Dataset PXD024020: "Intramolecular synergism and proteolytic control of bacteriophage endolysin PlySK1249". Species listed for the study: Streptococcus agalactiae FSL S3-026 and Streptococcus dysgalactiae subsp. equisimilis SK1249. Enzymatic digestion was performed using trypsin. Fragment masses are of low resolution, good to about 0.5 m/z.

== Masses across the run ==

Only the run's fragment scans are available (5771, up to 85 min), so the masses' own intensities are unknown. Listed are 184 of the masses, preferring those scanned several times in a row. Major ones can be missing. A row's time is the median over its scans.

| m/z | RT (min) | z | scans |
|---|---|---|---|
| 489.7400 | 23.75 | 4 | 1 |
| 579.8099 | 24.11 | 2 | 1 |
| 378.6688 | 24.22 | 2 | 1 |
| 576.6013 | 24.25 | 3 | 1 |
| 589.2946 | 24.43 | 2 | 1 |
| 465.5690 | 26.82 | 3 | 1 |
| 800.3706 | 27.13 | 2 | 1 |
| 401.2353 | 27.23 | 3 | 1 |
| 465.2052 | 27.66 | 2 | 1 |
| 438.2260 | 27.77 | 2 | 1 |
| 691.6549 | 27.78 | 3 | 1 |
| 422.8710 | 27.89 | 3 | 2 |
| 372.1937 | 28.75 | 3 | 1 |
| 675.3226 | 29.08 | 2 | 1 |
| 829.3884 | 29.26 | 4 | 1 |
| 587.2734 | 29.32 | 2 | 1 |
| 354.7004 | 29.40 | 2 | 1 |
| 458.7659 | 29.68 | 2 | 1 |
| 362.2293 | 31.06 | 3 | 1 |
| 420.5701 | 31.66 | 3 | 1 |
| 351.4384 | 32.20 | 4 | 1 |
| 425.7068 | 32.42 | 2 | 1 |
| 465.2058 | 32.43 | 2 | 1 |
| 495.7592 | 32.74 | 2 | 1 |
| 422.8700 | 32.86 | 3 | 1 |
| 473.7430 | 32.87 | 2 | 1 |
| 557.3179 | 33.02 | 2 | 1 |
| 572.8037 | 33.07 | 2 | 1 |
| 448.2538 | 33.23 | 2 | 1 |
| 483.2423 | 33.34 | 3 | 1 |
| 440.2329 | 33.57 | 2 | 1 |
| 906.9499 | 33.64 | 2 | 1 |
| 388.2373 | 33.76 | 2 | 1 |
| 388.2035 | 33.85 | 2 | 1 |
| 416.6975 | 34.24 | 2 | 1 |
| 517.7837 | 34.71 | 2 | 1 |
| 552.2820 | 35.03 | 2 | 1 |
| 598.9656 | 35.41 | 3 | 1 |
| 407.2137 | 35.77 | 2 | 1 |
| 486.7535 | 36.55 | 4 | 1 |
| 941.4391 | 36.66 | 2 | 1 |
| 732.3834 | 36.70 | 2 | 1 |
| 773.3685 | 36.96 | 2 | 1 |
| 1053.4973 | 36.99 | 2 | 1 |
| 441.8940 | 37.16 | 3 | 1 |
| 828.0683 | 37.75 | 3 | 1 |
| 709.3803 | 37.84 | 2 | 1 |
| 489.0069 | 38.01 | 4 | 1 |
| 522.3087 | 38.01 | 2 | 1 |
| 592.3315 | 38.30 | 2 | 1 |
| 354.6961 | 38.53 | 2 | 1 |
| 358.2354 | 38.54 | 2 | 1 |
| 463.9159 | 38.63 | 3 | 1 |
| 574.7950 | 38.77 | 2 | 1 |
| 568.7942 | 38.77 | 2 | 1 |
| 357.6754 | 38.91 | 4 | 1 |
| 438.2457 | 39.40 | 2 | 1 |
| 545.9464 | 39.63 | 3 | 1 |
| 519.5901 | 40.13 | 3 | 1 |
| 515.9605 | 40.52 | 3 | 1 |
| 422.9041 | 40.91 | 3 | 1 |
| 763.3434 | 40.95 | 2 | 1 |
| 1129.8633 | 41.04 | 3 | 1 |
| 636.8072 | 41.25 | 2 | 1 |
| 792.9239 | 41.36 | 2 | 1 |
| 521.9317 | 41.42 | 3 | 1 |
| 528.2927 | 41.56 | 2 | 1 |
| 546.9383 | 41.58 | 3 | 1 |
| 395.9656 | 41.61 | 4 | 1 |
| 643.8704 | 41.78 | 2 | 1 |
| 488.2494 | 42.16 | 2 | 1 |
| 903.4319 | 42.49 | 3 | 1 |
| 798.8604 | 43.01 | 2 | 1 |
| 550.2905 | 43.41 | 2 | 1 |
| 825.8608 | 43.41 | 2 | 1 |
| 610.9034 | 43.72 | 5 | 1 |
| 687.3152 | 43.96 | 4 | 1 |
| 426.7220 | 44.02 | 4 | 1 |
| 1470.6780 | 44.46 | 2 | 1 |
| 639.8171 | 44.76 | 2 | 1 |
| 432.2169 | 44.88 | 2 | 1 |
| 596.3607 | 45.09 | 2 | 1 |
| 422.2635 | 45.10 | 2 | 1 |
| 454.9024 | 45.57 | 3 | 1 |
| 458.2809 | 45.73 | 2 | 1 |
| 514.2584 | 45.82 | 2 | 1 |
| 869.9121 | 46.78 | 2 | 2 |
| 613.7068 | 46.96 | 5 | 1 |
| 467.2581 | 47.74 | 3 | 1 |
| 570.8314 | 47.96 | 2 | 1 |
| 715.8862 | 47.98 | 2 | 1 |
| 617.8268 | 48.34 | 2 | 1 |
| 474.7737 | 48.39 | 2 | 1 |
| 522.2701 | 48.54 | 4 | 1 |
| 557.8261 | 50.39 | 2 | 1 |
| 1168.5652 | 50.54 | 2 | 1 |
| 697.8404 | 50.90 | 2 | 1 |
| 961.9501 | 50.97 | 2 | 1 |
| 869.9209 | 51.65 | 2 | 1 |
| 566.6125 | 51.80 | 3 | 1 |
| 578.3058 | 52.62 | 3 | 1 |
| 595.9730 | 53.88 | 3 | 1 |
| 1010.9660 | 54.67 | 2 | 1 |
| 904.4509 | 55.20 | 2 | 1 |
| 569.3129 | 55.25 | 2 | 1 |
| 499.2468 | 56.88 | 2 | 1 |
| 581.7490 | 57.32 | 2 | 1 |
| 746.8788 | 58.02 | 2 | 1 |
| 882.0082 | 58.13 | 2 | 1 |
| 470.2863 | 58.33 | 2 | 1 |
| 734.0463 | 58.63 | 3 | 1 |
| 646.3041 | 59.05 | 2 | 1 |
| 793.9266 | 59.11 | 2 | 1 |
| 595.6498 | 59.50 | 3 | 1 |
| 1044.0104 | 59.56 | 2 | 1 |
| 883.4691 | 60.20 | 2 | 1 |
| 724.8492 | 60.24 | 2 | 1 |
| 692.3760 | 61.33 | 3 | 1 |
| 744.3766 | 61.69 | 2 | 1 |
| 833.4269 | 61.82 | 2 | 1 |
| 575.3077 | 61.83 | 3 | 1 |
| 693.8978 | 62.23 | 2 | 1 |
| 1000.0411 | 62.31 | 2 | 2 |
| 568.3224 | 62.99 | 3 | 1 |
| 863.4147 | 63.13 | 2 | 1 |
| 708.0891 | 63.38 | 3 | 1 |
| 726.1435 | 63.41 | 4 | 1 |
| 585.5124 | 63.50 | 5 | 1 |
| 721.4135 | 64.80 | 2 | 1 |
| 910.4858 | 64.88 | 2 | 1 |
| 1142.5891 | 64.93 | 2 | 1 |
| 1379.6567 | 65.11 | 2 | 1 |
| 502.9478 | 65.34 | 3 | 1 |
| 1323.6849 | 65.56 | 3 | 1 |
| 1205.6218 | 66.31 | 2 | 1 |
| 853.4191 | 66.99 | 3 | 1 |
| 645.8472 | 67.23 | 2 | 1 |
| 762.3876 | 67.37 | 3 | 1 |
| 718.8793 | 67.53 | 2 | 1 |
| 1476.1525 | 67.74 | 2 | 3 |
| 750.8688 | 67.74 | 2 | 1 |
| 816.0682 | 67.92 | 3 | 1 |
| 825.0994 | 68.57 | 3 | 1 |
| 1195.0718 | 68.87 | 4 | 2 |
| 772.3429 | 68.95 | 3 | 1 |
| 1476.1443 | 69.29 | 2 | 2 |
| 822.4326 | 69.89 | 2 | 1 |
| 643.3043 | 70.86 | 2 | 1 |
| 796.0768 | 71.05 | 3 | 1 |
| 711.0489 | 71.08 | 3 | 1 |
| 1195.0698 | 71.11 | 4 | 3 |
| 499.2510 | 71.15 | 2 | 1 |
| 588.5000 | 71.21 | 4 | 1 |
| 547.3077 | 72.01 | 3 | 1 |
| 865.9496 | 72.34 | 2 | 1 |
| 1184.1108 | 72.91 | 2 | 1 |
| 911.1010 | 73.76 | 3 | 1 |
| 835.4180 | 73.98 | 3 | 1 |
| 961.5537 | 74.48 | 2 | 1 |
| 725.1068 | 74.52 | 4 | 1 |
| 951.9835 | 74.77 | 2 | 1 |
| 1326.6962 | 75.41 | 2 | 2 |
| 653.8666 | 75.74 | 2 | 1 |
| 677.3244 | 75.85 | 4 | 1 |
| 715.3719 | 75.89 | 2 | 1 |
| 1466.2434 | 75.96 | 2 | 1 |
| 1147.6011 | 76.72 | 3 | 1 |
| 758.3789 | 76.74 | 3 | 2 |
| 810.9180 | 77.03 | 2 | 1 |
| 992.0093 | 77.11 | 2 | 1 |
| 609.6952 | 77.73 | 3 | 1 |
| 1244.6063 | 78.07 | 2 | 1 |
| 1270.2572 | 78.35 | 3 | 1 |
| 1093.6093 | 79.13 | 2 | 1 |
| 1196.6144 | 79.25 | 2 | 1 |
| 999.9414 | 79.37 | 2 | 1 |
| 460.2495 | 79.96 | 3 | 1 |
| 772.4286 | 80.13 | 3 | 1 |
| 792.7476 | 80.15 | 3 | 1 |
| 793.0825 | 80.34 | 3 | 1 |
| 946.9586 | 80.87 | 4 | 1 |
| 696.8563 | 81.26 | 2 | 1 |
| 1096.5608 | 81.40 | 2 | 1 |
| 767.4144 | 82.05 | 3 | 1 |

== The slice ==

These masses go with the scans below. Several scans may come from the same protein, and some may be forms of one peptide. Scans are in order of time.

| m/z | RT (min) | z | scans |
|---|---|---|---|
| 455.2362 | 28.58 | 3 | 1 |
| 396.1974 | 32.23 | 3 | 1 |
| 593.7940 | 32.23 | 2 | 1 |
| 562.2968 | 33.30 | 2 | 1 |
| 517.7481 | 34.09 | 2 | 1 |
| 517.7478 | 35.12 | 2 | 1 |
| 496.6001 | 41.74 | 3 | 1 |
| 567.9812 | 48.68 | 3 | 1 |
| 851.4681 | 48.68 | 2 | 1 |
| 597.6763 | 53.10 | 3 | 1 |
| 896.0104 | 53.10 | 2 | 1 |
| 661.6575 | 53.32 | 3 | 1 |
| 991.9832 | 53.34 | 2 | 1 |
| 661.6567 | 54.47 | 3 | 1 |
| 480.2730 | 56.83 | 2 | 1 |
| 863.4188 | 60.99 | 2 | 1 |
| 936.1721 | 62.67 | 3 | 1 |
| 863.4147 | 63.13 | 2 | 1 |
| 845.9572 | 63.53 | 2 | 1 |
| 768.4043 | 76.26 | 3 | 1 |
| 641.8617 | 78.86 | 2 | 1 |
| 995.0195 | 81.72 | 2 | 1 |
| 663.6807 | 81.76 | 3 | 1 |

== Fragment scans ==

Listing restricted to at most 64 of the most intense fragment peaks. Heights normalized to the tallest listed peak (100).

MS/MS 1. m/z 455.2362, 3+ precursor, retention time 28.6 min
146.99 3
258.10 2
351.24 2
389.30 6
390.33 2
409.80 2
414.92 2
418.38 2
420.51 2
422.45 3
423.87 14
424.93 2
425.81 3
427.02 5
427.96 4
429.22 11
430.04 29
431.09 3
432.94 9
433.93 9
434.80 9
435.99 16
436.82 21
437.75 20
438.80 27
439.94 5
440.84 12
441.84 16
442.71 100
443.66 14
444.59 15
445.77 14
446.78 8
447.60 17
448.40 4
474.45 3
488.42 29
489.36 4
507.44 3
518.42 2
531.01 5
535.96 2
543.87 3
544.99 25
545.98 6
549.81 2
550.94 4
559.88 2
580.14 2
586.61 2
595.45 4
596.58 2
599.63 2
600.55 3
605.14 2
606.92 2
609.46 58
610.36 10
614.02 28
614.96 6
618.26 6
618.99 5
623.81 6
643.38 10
Candidate: HGRPPTAEELEK
Chance of being right: 0.40
Other contenders: -
Protein: Uncharacterized protein (C4618_01860, S4W646), if the peptide is right
Peak identities: y1 146.99, y2-18 258.10, y3 389.30, y3 iso1 390.33, b8^2 423.87, b9^2 488.42, y9^2 507.44, b10^2 544.99, b11^2 609.46, y11^2 614.02

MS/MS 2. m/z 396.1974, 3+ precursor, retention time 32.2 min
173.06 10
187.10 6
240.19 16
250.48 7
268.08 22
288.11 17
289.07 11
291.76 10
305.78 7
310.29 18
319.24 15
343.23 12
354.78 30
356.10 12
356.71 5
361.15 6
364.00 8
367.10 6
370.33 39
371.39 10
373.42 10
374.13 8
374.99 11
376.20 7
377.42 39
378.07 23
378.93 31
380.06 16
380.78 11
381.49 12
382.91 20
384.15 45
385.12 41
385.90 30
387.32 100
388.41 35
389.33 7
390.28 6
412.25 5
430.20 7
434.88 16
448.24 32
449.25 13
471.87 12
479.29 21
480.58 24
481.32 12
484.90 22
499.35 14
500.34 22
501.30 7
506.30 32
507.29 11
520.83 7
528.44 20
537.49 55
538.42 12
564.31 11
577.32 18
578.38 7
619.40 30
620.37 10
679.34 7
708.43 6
Candidate: LIHDMEETAK
Chance of being right: 0.99
Other contenders: -
Protein: Phage protein (WA04_12005, A0A837KVQ7)
Peak identities: b4^2 240.19, b5^2 305.78, y3 319.24, y6^2 354.78, b6-18^2 361.15, b6^2 370.33, y7^2 412.25, y4-18 430.20, b7^2 434.88, y4 448.24, y4 iso1 449.25, b4 479.29, b9^2 520.83, y9^2 537.49, y5 577.32, y5 iso1 578.38, y6 708.43

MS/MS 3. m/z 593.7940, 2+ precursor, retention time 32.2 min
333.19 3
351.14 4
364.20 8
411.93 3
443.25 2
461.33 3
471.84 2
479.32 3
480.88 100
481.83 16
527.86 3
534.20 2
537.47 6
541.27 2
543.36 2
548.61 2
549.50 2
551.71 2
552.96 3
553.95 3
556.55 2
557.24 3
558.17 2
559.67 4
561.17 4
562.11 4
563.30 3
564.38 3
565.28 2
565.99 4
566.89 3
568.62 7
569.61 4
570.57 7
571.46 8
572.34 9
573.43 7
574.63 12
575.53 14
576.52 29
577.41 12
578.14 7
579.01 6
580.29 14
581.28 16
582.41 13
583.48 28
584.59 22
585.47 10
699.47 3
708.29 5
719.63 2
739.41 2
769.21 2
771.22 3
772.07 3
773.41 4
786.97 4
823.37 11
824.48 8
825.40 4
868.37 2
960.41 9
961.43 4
Candidate: LIHDMEETAK
Chance of being right: 0.99
Other contenders: -
Protein: Phage protein (WA04_12005, A0A837KVQ7)
Peak identities: b3 364.20, b4-18 461.33, b4 479.32, y8^2 480.88, y6 708.29, b6 739.41, y7 823.37, b7 868.37, y8 960.41, y8 iso1 961.43

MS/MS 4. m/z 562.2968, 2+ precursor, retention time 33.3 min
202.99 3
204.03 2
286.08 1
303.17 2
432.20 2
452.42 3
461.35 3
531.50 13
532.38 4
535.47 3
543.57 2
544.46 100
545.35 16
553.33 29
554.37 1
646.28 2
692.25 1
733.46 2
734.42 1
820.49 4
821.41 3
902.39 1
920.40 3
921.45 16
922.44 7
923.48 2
Candidate: TTTSSTLEVGK
Chance of being right: 0.99
Other contenders: -
Protein: Cobalamin ECF transporter (AX245_05190, X5K1J7)
Peak identities: b2 202.99, y3 303.17, y4 432.20, y9-18^2 452.42, y9^2 461.35, precursor-18^2 553.33, b7 692.25, y7 733.46, y7 iso1 734.42, y8 820.49, b9-18 902.39, b9 920.40, y9 921.45, y9 iso1 922.44

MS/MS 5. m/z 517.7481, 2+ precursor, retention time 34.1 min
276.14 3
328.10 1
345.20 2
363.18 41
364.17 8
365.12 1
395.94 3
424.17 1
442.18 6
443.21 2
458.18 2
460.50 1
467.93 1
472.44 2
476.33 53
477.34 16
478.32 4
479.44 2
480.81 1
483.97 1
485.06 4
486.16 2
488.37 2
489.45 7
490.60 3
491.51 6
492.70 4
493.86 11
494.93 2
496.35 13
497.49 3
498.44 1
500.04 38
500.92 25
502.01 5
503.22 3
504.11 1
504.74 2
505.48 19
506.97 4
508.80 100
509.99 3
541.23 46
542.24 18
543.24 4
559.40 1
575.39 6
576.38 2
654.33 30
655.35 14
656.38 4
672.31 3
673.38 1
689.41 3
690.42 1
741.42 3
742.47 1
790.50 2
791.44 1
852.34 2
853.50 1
Candidate: EDTNVLSEK
Chance of being right: 0.90
Other contenders: -
Protein: Cobalamin ECF transporter (AX245_05190, X5K1J7)
Peak identities: y2 276.14, y3 363.18, y3 iso1 364.17, y7^2 395.94, b4-18 442.18, y4 476.33, y4 iso1 477.34, precursor-18^2 508.80, b5-18 541.23, y5 575.39, y5 iso1 576.38, b6-18 654.33, y6 689.41, y6 iso1 690.42, b7-18 741.42, b7-18 iso1 742.47

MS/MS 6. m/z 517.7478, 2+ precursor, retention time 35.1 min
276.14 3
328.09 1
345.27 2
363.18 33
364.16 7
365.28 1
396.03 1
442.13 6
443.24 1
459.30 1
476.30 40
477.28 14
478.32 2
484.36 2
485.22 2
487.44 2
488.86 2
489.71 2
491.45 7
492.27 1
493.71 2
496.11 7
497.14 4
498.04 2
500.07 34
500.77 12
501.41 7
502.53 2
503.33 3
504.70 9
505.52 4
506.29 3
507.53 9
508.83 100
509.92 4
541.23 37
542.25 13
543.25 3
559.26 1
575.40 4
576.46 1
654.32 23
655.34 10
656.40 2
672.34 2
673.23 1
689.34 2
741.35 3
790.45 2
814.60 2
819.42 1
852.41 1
Same precursor as scan 5. Shared peaks include that scan's y2, y3, y4 and y5.
Candidate: EDTNVLSEK
Chance of being right: 0.90
Other contenders: -
Protein: Cobalamin ECF transporter (AX245_05190, X5K1J7)
Peak identities: y2 276.14, y3 363.18, y3 iso1 364.16, b4-18 442.13, y4 476.30, y4 iso1 477.28, precursor-18^2 508.83, b5-18 541.23, y5 575.40, y5 iso1 576.46, b6-18 654.32, b7-18 741.35

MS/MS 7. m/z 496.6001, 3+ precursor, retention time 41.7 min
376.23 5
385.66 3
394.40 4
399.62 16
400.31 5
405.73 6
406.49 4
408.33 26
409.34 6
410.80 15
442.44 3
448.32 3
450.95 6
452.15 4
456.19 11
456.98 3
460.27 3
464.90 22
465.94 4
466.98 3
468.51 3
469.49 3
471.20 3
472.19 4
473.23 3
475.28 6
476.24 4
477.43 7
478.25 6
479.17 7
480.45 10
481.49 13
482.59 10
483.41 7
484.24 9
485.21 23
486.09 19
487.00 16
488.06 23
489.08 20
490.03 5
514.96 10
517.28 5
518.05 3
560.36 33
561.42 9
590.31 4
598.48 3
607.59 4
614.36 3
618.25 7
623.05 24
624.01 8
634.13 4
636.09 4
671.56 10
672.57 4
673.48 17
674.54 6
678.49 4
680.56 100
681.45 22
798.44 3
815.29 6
Candidate: KDSEFAHIAITAGK
Chance of being right: 0.99
Other contenders: -
Protein: Transcriptional regulator (NCTC8184_02043, A0A0E1EK88)
Peak identities: y4 376.23, b7^2 408.33, b4 460.27, b8^2 464.90, y10^2 514.96, y6 560.36, y6 iso1 561.42, y12^2 623.05, b13^2 or y13-18^2 671.56, y7 673.48, y7 iso1 674.54, y13^2 680.56, b7 815.29

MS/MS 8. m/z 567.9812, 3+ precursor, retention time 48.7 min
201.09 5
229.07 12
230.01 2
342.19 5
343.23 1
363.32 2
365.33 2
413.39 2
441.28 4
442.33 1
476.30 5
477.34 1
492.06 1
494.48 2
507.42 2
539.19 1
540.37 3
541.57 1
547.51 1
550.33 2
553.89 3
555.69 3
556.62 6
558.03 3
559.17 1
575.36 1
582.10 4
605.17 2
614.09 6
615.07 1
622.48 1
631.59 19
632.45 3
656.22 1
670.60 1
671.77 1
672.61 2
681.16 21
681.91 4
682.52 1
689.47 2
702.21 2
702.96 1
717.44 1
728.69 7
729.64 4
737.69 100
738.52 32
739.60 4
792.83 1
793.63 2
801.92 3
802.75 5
Candidate: VELVVKEDTNVLSEK
Chance of being right: 0.99
Other contenders: -
Protein: Cobalamin ECF transporter (AX245_05190, X5K1J7)
Peak identities: a2 201.09, b2 229.07, b3 342.19, y3 363.32, b4 441.28, b4 iso1 442.33, y4 476.30, y4 iso1 477.34, b9^2 507.42, b5 540.37, y10^2 582.10, b11^2 614.09, y11^2 631.59, y12^2 681.16, y13^2 737.69, y14^2 801.92

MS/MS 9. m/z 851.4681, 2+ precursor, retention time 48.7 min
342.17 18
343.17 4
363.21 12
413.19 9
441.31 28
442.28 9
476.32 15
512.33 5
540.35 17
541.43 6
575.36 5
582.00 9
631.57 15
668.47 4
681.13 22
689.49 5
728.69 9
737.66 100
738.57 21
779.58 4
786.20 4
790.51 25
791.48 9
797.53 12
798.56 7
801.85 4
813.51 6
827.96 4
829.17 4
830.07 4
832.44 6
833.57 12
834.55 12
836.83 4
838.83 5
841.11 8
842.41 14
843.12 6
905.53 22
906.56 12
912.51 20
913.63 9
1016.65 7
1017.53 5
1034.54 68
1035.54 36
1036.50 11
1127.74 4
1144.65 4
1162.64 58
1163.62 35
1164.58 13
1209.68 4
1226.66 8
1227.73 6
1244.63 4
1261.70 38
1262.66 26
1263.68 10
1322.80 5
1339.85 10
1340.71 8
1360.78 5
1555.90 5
Same neutral mass as scan 8, in a different charge state and at about the same time. The peaks in common include scan 8's b4, b5, y3, y4, y10^2, y11^2, y12^2 and y13^2.
Candidate: VELVVKEDTNVLSEK
Chance of being right: 0.99
Other contenders: -
Protein: Cobalamin ECF transporter (AX245_05190, X5K1J7)
Peak identities: b3 342.17, y3 363.21, b4 441.31, b4 iso1 442.28, y4 476.32, a5 512.33, b5 540.35, b5 iso1 541.43, y5 575.36, y10^2 582.00, y11^2 631.57, b6 668.47, y12^2 681.13, y6 689.49, y13-18^2 728.69, y13^2 737.66, b7-18 779.58, y7 790.51, y7 iso1 791.48, b7 797.53, b7 iso1 798.56, precursor-18^2 842.41, y8 905.53, y8 iso1 906.56, b8 912.51, b8 iso1 913.63, y9-18 1016.65, y9 1034.54, y9 iso1 1035.54, b10 1127.74, y10-18 1144.65, y10 1162.64, y10 iso1 1163.62, b11-17 1209.68, b11 1226.66, b11 iso1 1227.73, y11-17 1244.63, y11 1261.70, y11 iso1 1262.66, b12-17 1322.80, b12 1339.85, b12 iso1 1340.71, y12 1360.78, b14 1555.90

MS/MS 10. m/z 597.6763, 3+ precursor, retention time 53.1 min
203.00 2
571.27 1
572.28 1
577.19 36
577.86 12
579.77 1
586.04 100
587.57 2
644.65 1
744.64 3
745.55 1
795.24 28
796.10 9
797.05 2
Candidate: TTTSSTLEVGKVELVVK
Chance of being right: 0.60
Other contenders: -
Protein: Cobalamin ECF transporter (AX245_05190, X5K1J7), if the peptide is right
Peak identities: y14^2 744.64, y15^2 795.24

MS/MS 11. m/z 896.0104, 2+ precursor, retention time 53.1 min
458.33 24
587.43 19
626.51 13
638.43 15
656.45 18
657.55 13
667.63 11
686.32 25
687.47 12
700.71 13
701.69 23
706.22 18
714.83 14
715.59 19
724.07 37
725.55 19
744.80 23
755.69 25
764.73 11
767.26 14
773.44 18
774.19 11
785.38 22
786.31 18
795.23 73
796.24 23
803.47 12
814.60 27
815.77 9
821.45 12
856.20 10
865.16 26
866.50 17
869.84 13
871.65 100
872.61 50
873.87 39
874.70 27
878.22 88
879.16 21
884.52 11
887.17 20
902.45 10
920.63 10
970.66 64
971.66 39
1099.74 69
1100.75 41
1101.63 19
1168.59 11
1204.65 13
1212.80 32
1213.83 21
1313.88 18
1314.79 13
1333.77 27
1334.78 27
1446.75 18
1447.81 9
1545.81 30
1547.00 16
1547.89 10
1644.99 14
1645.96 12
Against scan 4, this peptide measures about 667.43 Da heavier. The peaks in common include scan 4's b9. Shifted by that mass, divided by the ion's charge: scan 4's y3 to 970.66 (y9 here), y4 to 1099.74 (y10 here), y9^2 to 795.23 (y15^2 here).
Candidate: TTTSSTLEVGKVELVVK
Chance of being right: 0.99
Other contenders: -
Protein: Cobalamin ECF transporter (AX245_05190, X5K1J7)
Peak identities: y4 458.33, y5 587.43, b14^2 724.07, b15^2 773.44, y15^2 795.23, b8-18 803.47, y7 814.60, y7 iso1 815.77, b8 821.45, y8 871.65, y8 iso1 872.61, precursor-18^2 887.17, b9-18 902.45, b9 920.63, y9 970.66, y9 iso1 971.66, y10 1099.74, y10 iso1 1100.75, b12 1204.65, y11 1212.80, y11 iso1 1213.83, y12 1313.88, y12 iso1 1314.79, b13 1333.77, b13 iso1 1334.78, b14 1446.75, b14 iso1 1447.81, b15 1545.81, b15 iso1 1547.00, b16 1644.99, b16 iso1 1645.96

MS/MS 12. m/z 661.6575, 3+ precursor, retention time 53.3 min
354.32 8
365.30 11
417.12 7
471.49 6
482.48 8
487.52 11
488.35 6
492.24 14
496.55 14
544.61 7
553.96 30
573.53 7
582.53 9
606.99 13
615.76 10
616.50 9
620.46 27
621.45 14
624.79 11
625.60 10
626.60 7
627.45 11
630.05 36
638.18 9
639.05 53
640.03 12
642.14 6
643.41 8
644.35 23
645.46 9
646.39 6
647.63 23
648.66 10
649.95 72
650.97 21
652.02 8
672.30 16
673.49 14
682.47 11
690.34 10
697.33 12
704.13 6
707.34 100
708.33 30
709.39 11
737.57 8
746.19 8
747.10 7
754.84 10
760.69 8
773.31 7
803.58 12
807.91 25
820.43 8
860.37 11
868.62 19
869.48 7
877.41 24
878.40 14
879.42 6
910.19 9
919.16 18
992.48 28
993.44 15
Candidate: EKDGFITSIDGISQDETK
Chance of being right: 0.99
Other contenders: -
Protein: Cobalamin ECF transporter (AX245_05190, X5K1J7)
Peak identities: y6^2 354.32, y4 492.24, b9^2 or y9^2 496.55, b10^2 553.96, b11^2 582.53, b12-18^2 630.05, b12^2 639.05, b6-18 672.30, b13^2 682.47, b6 690.34, y13^2 704.13, y6 707.34, y6 iso1 708.33, b14-18^2 737.57, b7-18 773.31, y7 820.43, y8-17 or b8-18 860.37, b16^2 868.62, y8 877.41, y9 992.48, y9 iso1 993.44

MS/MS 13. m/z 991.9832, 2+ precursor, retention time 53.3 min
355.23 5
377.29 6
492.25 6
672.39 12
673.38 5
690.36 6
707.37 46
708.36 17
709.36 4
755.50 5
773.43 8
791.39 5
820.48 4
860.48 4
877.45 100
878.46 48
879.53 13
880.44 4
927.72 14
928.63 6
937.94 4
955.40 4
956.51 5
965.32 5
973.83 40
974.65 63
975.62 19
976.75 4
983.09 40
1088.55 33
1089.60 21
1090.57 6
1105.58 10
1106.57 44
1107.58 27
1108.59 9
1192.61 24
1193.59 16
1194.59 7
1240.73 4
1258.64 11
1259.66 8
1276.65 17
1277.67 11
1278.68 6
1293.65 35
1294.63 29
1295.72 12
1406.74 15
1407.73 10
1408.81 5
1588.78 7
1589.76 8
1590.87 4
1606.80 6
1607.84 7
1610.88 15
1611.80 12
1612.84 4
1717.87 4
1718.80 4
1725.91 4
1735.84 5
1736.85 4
Same neutral mass as scan 12, at another charge and at about the same time. Recurring here: that scan's y4, y6, y7 and y8.
Candidate: EKDGFITSIDGISQDETK
Chance of being right: 0.99
Other contenders: -
Protein: Cobalamin ECF transporter (AX245_05190, X5K1J7)
Peak identities: b3-18 355.23, y3 377.29, y4 492.25, b6-18 672.39, y6 707.37, y6 iso1 708.36, b7-18 773.43, b7 791.39, y7 820.48, y8 877.45, y17^2 927.72, precursor-18^2 983.09, b10-18 or y10-17 1088.55, y10 1105.58, b10 1106.57, b10 iso1 1107.58, y11 1192.61, y11 iso1 1193.59, b12-18 1258.64, b12 1276.65, b12 iso1 1277.67, y12 1293.65, y12 iso1 1294.63, y13 1406.74, y13 iso1 1407.73, b15-18 1588.78, b15-17 1589.76, b15-17 iso1 1590.87, b15 1606.80, b15 iso1 1607.84, y15 1610.88, y15 iso1 1611.80, b16-18 1717.87, y16 1725.91, b16 1735.84, b16 iso1 1736.85

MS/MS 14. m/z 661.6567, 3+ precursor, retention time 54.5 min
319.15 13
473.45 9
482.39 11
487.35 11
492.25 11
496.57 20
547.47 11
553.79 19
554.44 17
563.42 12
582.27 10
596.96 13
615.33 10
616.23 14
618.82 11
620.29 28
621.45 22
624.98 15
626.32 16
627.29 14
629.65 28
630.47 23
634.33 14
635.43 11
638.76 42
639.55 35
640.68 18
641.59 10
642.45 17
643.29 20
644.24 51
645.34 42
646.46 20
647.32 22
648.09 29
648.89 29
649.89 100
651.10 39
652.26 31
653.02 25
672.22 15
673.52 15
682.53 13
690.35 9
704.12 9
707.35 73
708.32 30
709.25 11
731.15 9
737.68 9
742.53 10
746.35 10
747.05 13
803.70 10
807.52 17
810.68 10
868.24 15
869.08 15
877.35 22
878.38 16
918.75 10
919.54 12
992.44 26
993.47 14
The same precursor as scan 12. The peaks in common include scan 12's b11^2, b12^2, b13^2, y4, y6, y8, y9 and y13^2.
Candidate: EKDGFITSIDGISQDETK
Chance of being right: 0.99
Other contenders: -
Protein: Cobalamin ECF transporter (AX245_05190, X5K1J7)
Peak identities: y4 492.25, b9^2 or y9^2 496.57, b11^2 582.27, y11^2 596.96, y5 620.29, b12^2 638.76, y12^2 647.32, b13^2 682.53, b6 690.35, y13^2 704.12, y6 707.35, y6 iso1 708.32, b14^2 746.35, y8 877.35, y9 992.44, y9 iso1 993.47

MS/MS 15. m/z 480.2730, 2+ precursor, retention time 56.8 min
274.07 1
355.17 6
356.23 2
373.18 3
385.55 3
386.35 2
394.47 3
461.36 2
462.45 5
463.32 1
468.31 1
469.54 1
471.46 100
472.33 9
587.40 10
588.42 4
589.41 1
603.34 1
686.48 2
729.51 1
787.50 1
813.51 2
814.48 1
Candidate: GDTVLDVLK
Chance of being right: 0.80
Other contenders: -
Protein: Cobalamin ECF transporter (AX245_05190, X5K1J7), if the peptide is right
Peak identities: b4-18 355.17, b4-18 iso1 356.23, b4 373.18, y7^2 394.47, precursor-18^2 471.46, y5 587.40, y5 iso1 588.42

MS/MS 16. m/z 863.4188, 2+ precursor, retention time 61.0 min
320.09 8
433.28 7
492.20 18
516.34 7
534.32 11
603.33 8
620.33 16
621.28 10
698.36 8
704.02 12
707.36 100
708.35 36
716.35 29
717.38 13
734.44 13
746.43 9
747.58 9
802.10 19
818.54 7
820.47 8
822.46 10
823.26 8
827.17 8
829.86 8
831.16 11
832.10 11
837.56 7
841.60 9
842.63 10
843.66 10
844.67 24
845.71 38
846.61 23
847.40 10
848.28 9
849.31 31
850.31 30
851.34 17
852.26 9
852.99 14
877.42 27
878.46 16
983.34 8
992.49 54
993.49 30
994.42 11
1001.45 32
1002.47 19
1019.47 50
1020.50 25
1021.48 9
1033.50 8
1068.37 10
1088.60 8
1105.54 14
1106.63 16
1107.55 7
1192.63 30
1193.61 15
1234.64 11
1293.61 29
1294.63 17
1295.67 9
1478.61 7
Compared with scan 14, this peptide measures about 257.13 Da lighter. Shared peaks include that scan's y4, y5, y6, y8, y9 and y13^2. Moved by the same mass: scan 14's b6 to 433.28 (b4 here).
Candidate: DGFITSIDGISQDETK
Chance of being right: 0.99
Other contenders: -
Protein: Cobalamin ECF transporter (AX245_05190, X5K1J7)
Peak identities: b3 320.09, b4 433.28, y4 492.20, b5-18 516.34, b5 534.32, b6-18 or y5-17 603.33, y5 620.33, b6 621.28, y13^2 704.02, y6 707.36, y6 iso1 708.35, b7-18 716.35, b7-18 iso1 717.38, b7 734.44, y7 820.47, b8 849.31, y8 877.42, y8 iso1 878.46, y9 992.49, y9 iso1 993.49, b10-18 1001.45, b10-18 iso1 1002.47, b10 1019.47, b10 iso1 1020.50, y10 1105.54, b11 1106.63, b11 iso1 1107.55, y11 1192.63, y11 iso1 1193.61, b12 1234.64, y12 1293.61, y12 iso1 1294.63, b14 1478.61

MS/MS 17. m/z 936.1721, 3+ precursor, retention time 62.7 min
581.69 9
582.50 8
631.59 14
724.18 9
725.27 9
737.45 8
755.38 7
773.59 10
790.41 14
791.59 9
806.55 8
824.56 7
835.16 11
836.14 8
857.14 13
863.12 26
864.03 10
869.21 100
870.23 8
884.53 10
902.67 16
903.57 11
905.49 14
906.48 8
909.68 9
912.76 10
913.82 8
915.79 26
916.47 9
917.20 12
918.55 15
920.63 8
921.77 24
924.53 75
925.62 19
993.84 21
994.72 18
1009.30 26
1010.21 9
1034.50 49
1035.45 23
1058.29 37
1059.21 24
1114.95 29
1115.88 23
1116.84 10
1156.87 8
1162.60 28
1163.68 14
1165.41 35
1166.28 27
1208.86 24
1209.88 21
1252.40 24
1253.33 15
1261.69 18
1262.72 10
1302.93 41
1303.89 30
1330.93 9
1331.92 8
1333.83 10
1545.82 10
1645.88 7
Compared with scan 11, the neutral mass is about 1015.49 Da heavier. Recurring here: scan 11's b9, b13, b14^2, b15 and b15^2. Shifted by that mass, divided by the ion's charge: scan 11's y15^2 to 1302.93 (y24^2 here).
Candidate: TTTSSTLEVGKVELVVKEDTNVLSEK
Chance of being right: 0.99
Other contenders: -
Protein: Cobalamin ECF transporter (AX245_05190, X5K1J7)
Peak identities: y11^2 631.59, b14^2 724.18, y13^2 737.45, b15^2 773.59, y7 790.41, y7 iso1 791.59, y24^3 869.21, y8 905.49, y8 iso1 906.48, y16^2 915.79, b9 920.63, y18^2 993.84, b19^2 1009.30, y9 1034.50, y9 iso1 1035.45, y19^2 1058.29, y20^2 1114.95, y10 1162.60, y10 iso1 1163.68, y21^2 1165.41, y22^2 1208.86, y23^2 1252.40, y11 1261.69, y11 iso1 1262.72, y24^2 1302.93, b25^2 1330.93, b13 1333.83, b15 1545.82

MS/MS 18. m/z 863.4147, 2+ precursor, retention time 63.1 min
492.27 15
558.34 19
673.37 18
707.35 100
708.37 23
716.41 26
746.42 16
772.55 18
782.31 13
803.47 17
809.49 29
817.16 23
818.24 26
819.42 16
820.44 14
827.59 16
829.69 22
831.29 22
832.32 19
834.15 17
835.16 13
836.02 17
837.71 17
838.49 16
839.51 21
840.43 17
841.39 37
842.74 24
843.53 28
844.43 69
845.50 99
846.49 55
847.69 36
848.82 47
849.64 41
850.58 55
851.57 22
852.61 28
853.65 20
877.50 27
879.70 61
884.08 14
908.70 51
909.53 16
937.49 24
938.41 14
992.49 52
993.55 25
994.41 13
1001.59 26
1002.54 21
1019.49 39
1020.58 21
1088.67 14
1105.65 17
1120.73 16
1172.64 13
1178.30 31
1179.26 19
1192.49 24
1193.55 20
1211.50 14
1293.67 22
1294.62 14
The same precursor as scan 16, but 2 min later. Shared peaks include scan 16's y4, y6, y7, y8, y9, y10, y11 and y12.
Candidate: DGFITSIDGISQDETK
Chance of being right: 0.99
Other contenders: -
Protein: Cobalamin ECF transporter (AX245_05190, X5K1J7)
Peak identities: y4 492.27, y6 707.35, y6 iso1 708.37, b7-18 716.41, y7 820.44, y8 877.50, y9 992.49, y9 iso1 993.55, b10-18 1001.59, b10-18 iso1 1002.54, b10 1019.49, b10 iso1 1020.58, y10 1105.65, y11 1192.49, y11 iso1 1193.55, y12 1293.67, y12 iso1 1294.62

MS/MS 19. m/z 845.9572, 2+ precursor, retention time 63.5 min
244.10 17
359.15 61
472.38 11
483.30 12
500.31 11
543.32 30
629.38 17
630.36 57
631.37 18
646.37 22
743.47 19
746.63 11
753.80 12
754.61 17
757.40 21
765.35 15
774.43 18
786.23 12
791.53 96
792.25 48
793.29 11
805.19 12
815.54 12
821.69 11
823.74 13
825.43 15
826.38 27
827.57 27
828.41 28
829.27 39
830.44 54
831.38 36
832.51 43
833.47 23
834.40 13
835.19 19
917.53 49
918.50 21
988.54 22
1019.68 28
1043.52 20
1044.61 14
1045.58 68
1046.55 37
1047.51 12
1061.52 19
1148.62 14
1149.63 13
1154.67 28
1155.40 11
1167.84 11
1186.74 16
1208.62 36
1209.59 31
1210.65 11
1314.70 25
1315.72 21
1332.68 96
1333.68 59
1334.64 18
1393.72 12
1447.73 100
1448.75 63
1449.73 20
Candidate: ALLNAYGASSLSALDPK
Chance of being right: 0.99
Other contenders: -
Protein: Phage protein (WA04_12005, A0A837KVQ7)
Peak identities: y2 244.10, y3 359.15, y4 472.38, b5 483.30, y5 543.32, b6-17 629.38, y6 630.36, y6 iso1 631.37, b6 646.37, y7 743.47, y15^2 753.80, b8-17 757.40, b8 774.43, y8 830.44, y8 iso1 831.38, y9 917.53, y9 iso1 918.50, y10 988.54, b11-18 1043.52, b11-18 iso1 1044.61, y11 1045.58, y11 iso1 1046.55, b11 1061.52, b12 1148.62, b12 iso1 1149.63, y12 1208.62, y12 iso1 1209.59, b14-18 1314.70, b14 1332.68, b14 iso1 1333.68, y14 1393.72, b15 1447.73, b15 iso1 1448.75

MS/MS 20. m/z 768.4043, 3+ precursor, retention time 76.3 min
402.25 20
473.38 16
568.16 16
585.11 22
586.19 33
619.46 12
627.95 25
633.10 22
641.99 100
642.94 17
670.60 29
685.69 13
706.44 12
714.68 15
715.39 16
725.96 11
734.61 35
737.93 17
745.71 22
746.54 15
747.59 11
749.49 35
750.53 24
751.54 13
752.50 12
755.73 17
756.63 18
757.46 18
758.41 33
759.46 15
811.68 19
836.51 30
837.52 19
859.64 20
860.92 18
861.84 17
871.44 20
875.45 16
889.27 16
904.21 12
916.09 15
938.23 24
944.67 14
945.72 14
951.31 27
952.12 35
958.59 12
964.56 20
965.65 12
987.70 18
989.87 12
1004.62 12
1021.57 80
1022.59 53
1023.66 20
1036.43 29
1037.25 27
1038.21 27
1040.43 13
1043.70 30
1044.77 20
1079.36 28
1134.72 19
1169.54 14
Candidate: GEKNPYGEFFIGQSYLAALAK
Chance of being right: 0.90
Other contenders: -
Protein: Transcriptional regulator (NCTC8184_02043, A0A0E1EK88)
Peak identities: y4 402.25, y5 473.38, b11^2 641.99, b12^2 670.60, y13^2 715.39, b13^2 734.61, y7 749.49, y8 836.51, y8 iso1 837.52, b15^2 859.64, b8 875.45, b16^2 916.09, y17^2 938.23, y9 964.56, y9 iso1 965.65, y10 1021.57, y10 iso1 1022.59, b19^2 1043.70, y11 1134.72, b10 1169.54

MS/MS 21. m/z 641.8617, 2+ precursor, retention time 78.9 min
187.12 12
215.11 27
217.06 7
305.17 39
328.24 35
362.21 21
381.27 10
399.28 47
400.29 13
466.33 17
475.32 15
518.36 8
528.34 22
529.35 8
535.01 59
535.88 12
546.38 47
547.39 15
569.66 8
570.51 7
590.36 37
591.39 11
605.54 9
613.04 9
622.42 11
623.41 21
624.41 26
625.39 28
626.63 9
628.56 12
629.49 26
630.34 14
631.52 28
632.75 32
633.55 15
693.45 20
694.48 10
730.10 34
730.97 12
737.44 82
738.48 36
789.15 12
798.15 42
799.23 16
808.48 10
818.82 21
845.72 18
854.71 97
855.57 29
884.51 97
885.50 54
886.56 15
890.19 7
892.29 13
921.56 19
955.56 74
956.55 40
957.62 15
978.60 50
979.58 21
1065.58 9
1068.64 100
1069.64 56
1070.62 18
Candidate: TLLAFFDLGSAK
Chance of being right: 0.90
Other contenders: -
Protein: phosphoenolpyruvate--glycerone phosphotransferase (dhaM, A0A7Z7KAF4)
Peak identities: a2 187.12, b2 215.11, y3 305.17, b3 328.24, y4 362.21, b4-18 381.27, b4 399.28, b4 iso1 400.29, y5 475.32, a5 518.36, b5-18 528.34, b5-18 iso1 529.35, y10^2 535.01, b5 546.38, b5 iso1 547.39, y6 590.36, precursor-18^2 632.75, b6 693.45, b6 iso1 694.48, y7 737.44, y7 iso1 738.48, b7 808.48, y8 884.51, y8 iso1 885.50, b8 921.56, y9 955.56, y9 iso1 956.55, b9 978.60, b9 iso1 979.58, b10 1065.58, y10 1068.64, y10 iso1 1069.64

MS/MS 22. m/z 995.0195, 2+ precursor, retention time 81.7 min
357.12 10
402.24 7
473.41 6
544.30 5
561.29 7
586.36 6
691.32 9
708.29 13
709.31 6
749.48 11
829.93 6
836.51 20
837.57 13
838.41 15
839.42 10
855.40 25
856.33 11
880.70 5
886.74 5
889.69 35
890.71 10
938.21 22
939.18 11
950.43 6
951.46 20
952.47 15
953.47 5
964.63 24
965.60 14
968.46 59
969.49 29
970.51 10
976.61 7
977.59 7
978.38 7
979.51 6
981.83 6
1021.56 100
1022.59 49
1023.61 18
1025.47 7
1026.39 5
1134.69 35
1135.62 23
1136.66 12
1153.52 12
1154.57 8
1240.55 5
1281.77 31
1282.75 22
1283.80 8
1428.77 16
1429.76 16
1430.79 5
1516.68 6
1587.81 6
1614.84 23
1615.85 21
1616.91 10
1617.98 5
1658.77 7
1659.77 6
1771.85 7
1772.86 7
Against scan 20, this peptide measures about 314.17 Da lighter. Shared peaks include that scan's y4, y5, y7, y8, y9, y10, y11 and y17^2. Moved by the same mass: that scan's b8 to 561.29 (b5 here), b10 to 855.40 (b7 here).
Candidate: NPYGEFFIGQSYLAALAK
Chance of being right: 0.90
Other contenders: -
Protein: Transcriptional regulator (NCTC8184_02043, A0A0E1EK88)
Peak identities: b3-18 357.12, y4 402.24, y5 473.41, b5-17 544.30, b5 561.29, y6 586.36, b6-17 691.32, b6 708.29, b6 iso1 709.31, y7 749.48, y8 836.51, y8 iso1 837.57, b7-17 838.41, b7-17 iso1 839.42, b7 855.40, b7 iso1 856.33, y16^2 889.69, y17^2 938.21, b8-18 950.43, b8-17 951.46, b8-17 iso1 952.47, y9 964.63, y9 iso1 965.60, b8 968.46, b8 iso1 969.49, y10 1021.56, y10 iso1 1022.59, b9 1025.47, b9 iso1 1026.39, y11 1134.69, y11 iso1 1135.62, b10 1153.52, b10 iso1 1154.57, b11 1240.55, y12 1281.77, y12 iso1 1282.75, y13 1428.77, y13 iso1 1429.76, b13 1516.68, b14 1587.81, y15 1614.84, y15 iso1 1615.85, b15 1658.77, b15 iso1 1659.77, b16 1771.85, b16 iso1 1772.86

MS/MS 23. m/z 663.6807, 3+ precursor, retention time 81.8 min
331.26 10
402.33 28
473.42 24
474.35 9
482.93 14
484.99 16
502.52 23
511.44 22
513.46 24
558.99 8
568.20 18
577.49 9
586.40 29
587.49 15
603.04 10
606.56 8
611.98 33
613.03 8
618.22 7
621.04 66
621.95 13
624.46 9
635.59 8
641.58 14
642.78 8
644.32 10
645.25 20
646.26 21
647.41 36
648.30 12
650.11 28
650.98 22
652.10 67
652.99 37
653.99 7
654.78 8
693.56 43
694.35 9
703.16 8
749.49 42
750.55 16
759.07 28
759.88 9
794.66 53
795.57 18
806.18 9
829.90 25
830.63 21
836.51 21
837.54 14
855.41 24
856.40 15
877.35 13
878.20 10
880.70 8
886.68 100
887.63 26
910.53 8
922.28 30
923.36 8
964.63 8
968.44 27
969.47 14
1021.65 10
The same neutral mass as scan 22, in a different charge state and at about the same time. Recurring here: scan 22's b8, y4, y5, y6, y7, y8, y9 and y10.
Candidate: NPYGEFFIGQSYLAALAK
Chance of being right: 0.99
Other contenders: -
Protein: Transcriptional regulator (NCTC8184_02043, A0A0E1EK88)
Peak identities: y3 331.26, y4 402.33, y5 473.42, y5 iso1 474.35, y9^2 482.93, y10^2 511.44, b9^2 513.46, y11-18^2 558.99, y11^2 or b10-18^2 568.20, b10^2 577.49, y6 586.40, y6 iso1 587.49, b11-18^2 611.98, b11^2 621.04, y12^2 641.58, b12-18^2 693.56, y7 749.49, y7 iso1 750.55, b13^2 759.07, b14^2 794.66, b15^2 829.90, y8 836.51, y8 iso1 837.54, b7 855.41, b7 iso1 856.40, y16-18^2 880.70, b16^2 886.68, b17^2 922.28, y9 964.63, b8 968.44, b8 iso1 969.47, y10 1021.65

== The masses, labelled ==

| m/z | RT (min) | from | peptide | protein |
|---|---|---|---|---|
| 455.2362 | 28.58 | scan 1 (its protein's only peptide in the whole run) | HGRPPTAEELEK (only a guess) | Uncharacterized protein (S4W646), if the peptide is right (rests on one peptide) |
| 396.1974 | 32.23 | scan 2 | LIHDMEETAK | Phage protein (A0A837KVQ7) |
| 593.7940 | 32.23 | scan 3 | LIHDMEETAK | Phage protein (A0A837KVQ7) |
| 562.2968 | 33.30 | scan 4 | TTTSSTLEVGK | Cobalamin ECF transporter (X5K1J7) |
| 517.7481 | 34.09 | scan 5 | EDTNVLSEK | Cobalamin ECF transporter (X5K1J7) |
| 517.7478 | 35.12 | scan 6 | EDTNVLSEK | Cobalamin ECF transporter (X5K1J7) |
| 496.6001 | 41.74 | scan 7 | KDSEFAHIAITAGK | Transcriptional regulator (A0A0E1EK88) |
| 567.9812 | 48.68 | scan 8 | VELVVKEDTNVLSEK | Cobalamin ECF transporter (X5K1J7) |
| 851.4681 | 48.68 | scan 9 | VELVVKEDTNVLSEK | Cobalamin ECF transporter (X5K1J7) |
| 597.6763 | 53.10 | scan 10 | TTTSSTLEVGKVELVVK (uncertain) | Cobalamin ECF transporter (X5K1J7), if the peptide is right |
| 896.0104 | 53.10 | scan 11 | TTTSSTLEVGKVELVVK | Cobalamin ECF transporter (X5K1J7) |
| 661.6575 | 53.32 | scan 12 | EKDGFITSIDGISQDETK | Cobalamin ECF transporter (X5K1J7) |
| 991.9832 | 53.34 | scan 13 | EKDGFITSIDGISQDETK | Cobalamin ECF transporter (X5K1J7) |
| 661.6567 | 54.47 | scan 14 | EKDGFITSIDGISQDETK | Cobalamin ECF transporter (X5K1J7) |
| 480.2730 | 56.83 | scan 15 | GDTVLDVLK (uncertain) | Cobalamin ECF transporter (X5K1J7), if the peptide is right |
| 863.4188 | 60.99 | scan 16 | DGFITSIDGISQDETK | Cobalamin ECF transporter (X5K1J7) |
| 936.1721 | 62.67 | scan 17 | TTTSSTLEVGKVELVVKEDTNVLSEK | Cobalamin ECF transporter (X5K1J7) |
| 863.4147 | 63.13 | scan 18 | DGFITSIDGISQDETK | Cobalamin ECF transporter (X5K1J7) |
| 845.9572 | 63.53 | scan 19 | ALLNAYGASSLSALDPK | Phage protein (A0A837KVQ7) |
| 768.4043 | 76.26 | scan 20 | GEKNPYGEFFIGQSYLAALAK | Transcriptional regulator (A0A0E1EK88) |
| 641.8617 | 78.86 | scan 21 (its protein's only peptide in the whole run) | TLLAFFDLGSAK | dhaM (rests on one peptide) |
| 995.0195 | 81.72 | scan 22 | NPYGEFFIGQSYLAALAK | Transcriptional regulator (A0A0E1EK88) |
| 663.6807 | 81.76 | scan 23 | NPYGEFFIGQSYLAALAK | Transcriptional regulator (A0A0E1EK88) |

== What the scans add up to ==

- Scans 2, 3 and 19: 2 peptides of Phage protein (WA04_12005, A0A837KVQ7). These scans cover residues 10-19 and 69-85 of its 100 residues.
- Scans 4, 5, 6, 8, 9, 11, 12, 13, 14, 16, 17 and 18: 7 peptides of Cobalamin ECF transporter (AX245_05190, X5K1J7). These scans cover residues 29-54 and 75-92 of its 129 residues. Scans 10 and 15 may belong here too.
- Scans 7, 20, 22 and 23: 3 peptides of Transcriptional regulator (NCTC8184_02043, A0A0E1EK88). These scans cover residues 12-32 and 102-115 of its 131 residues.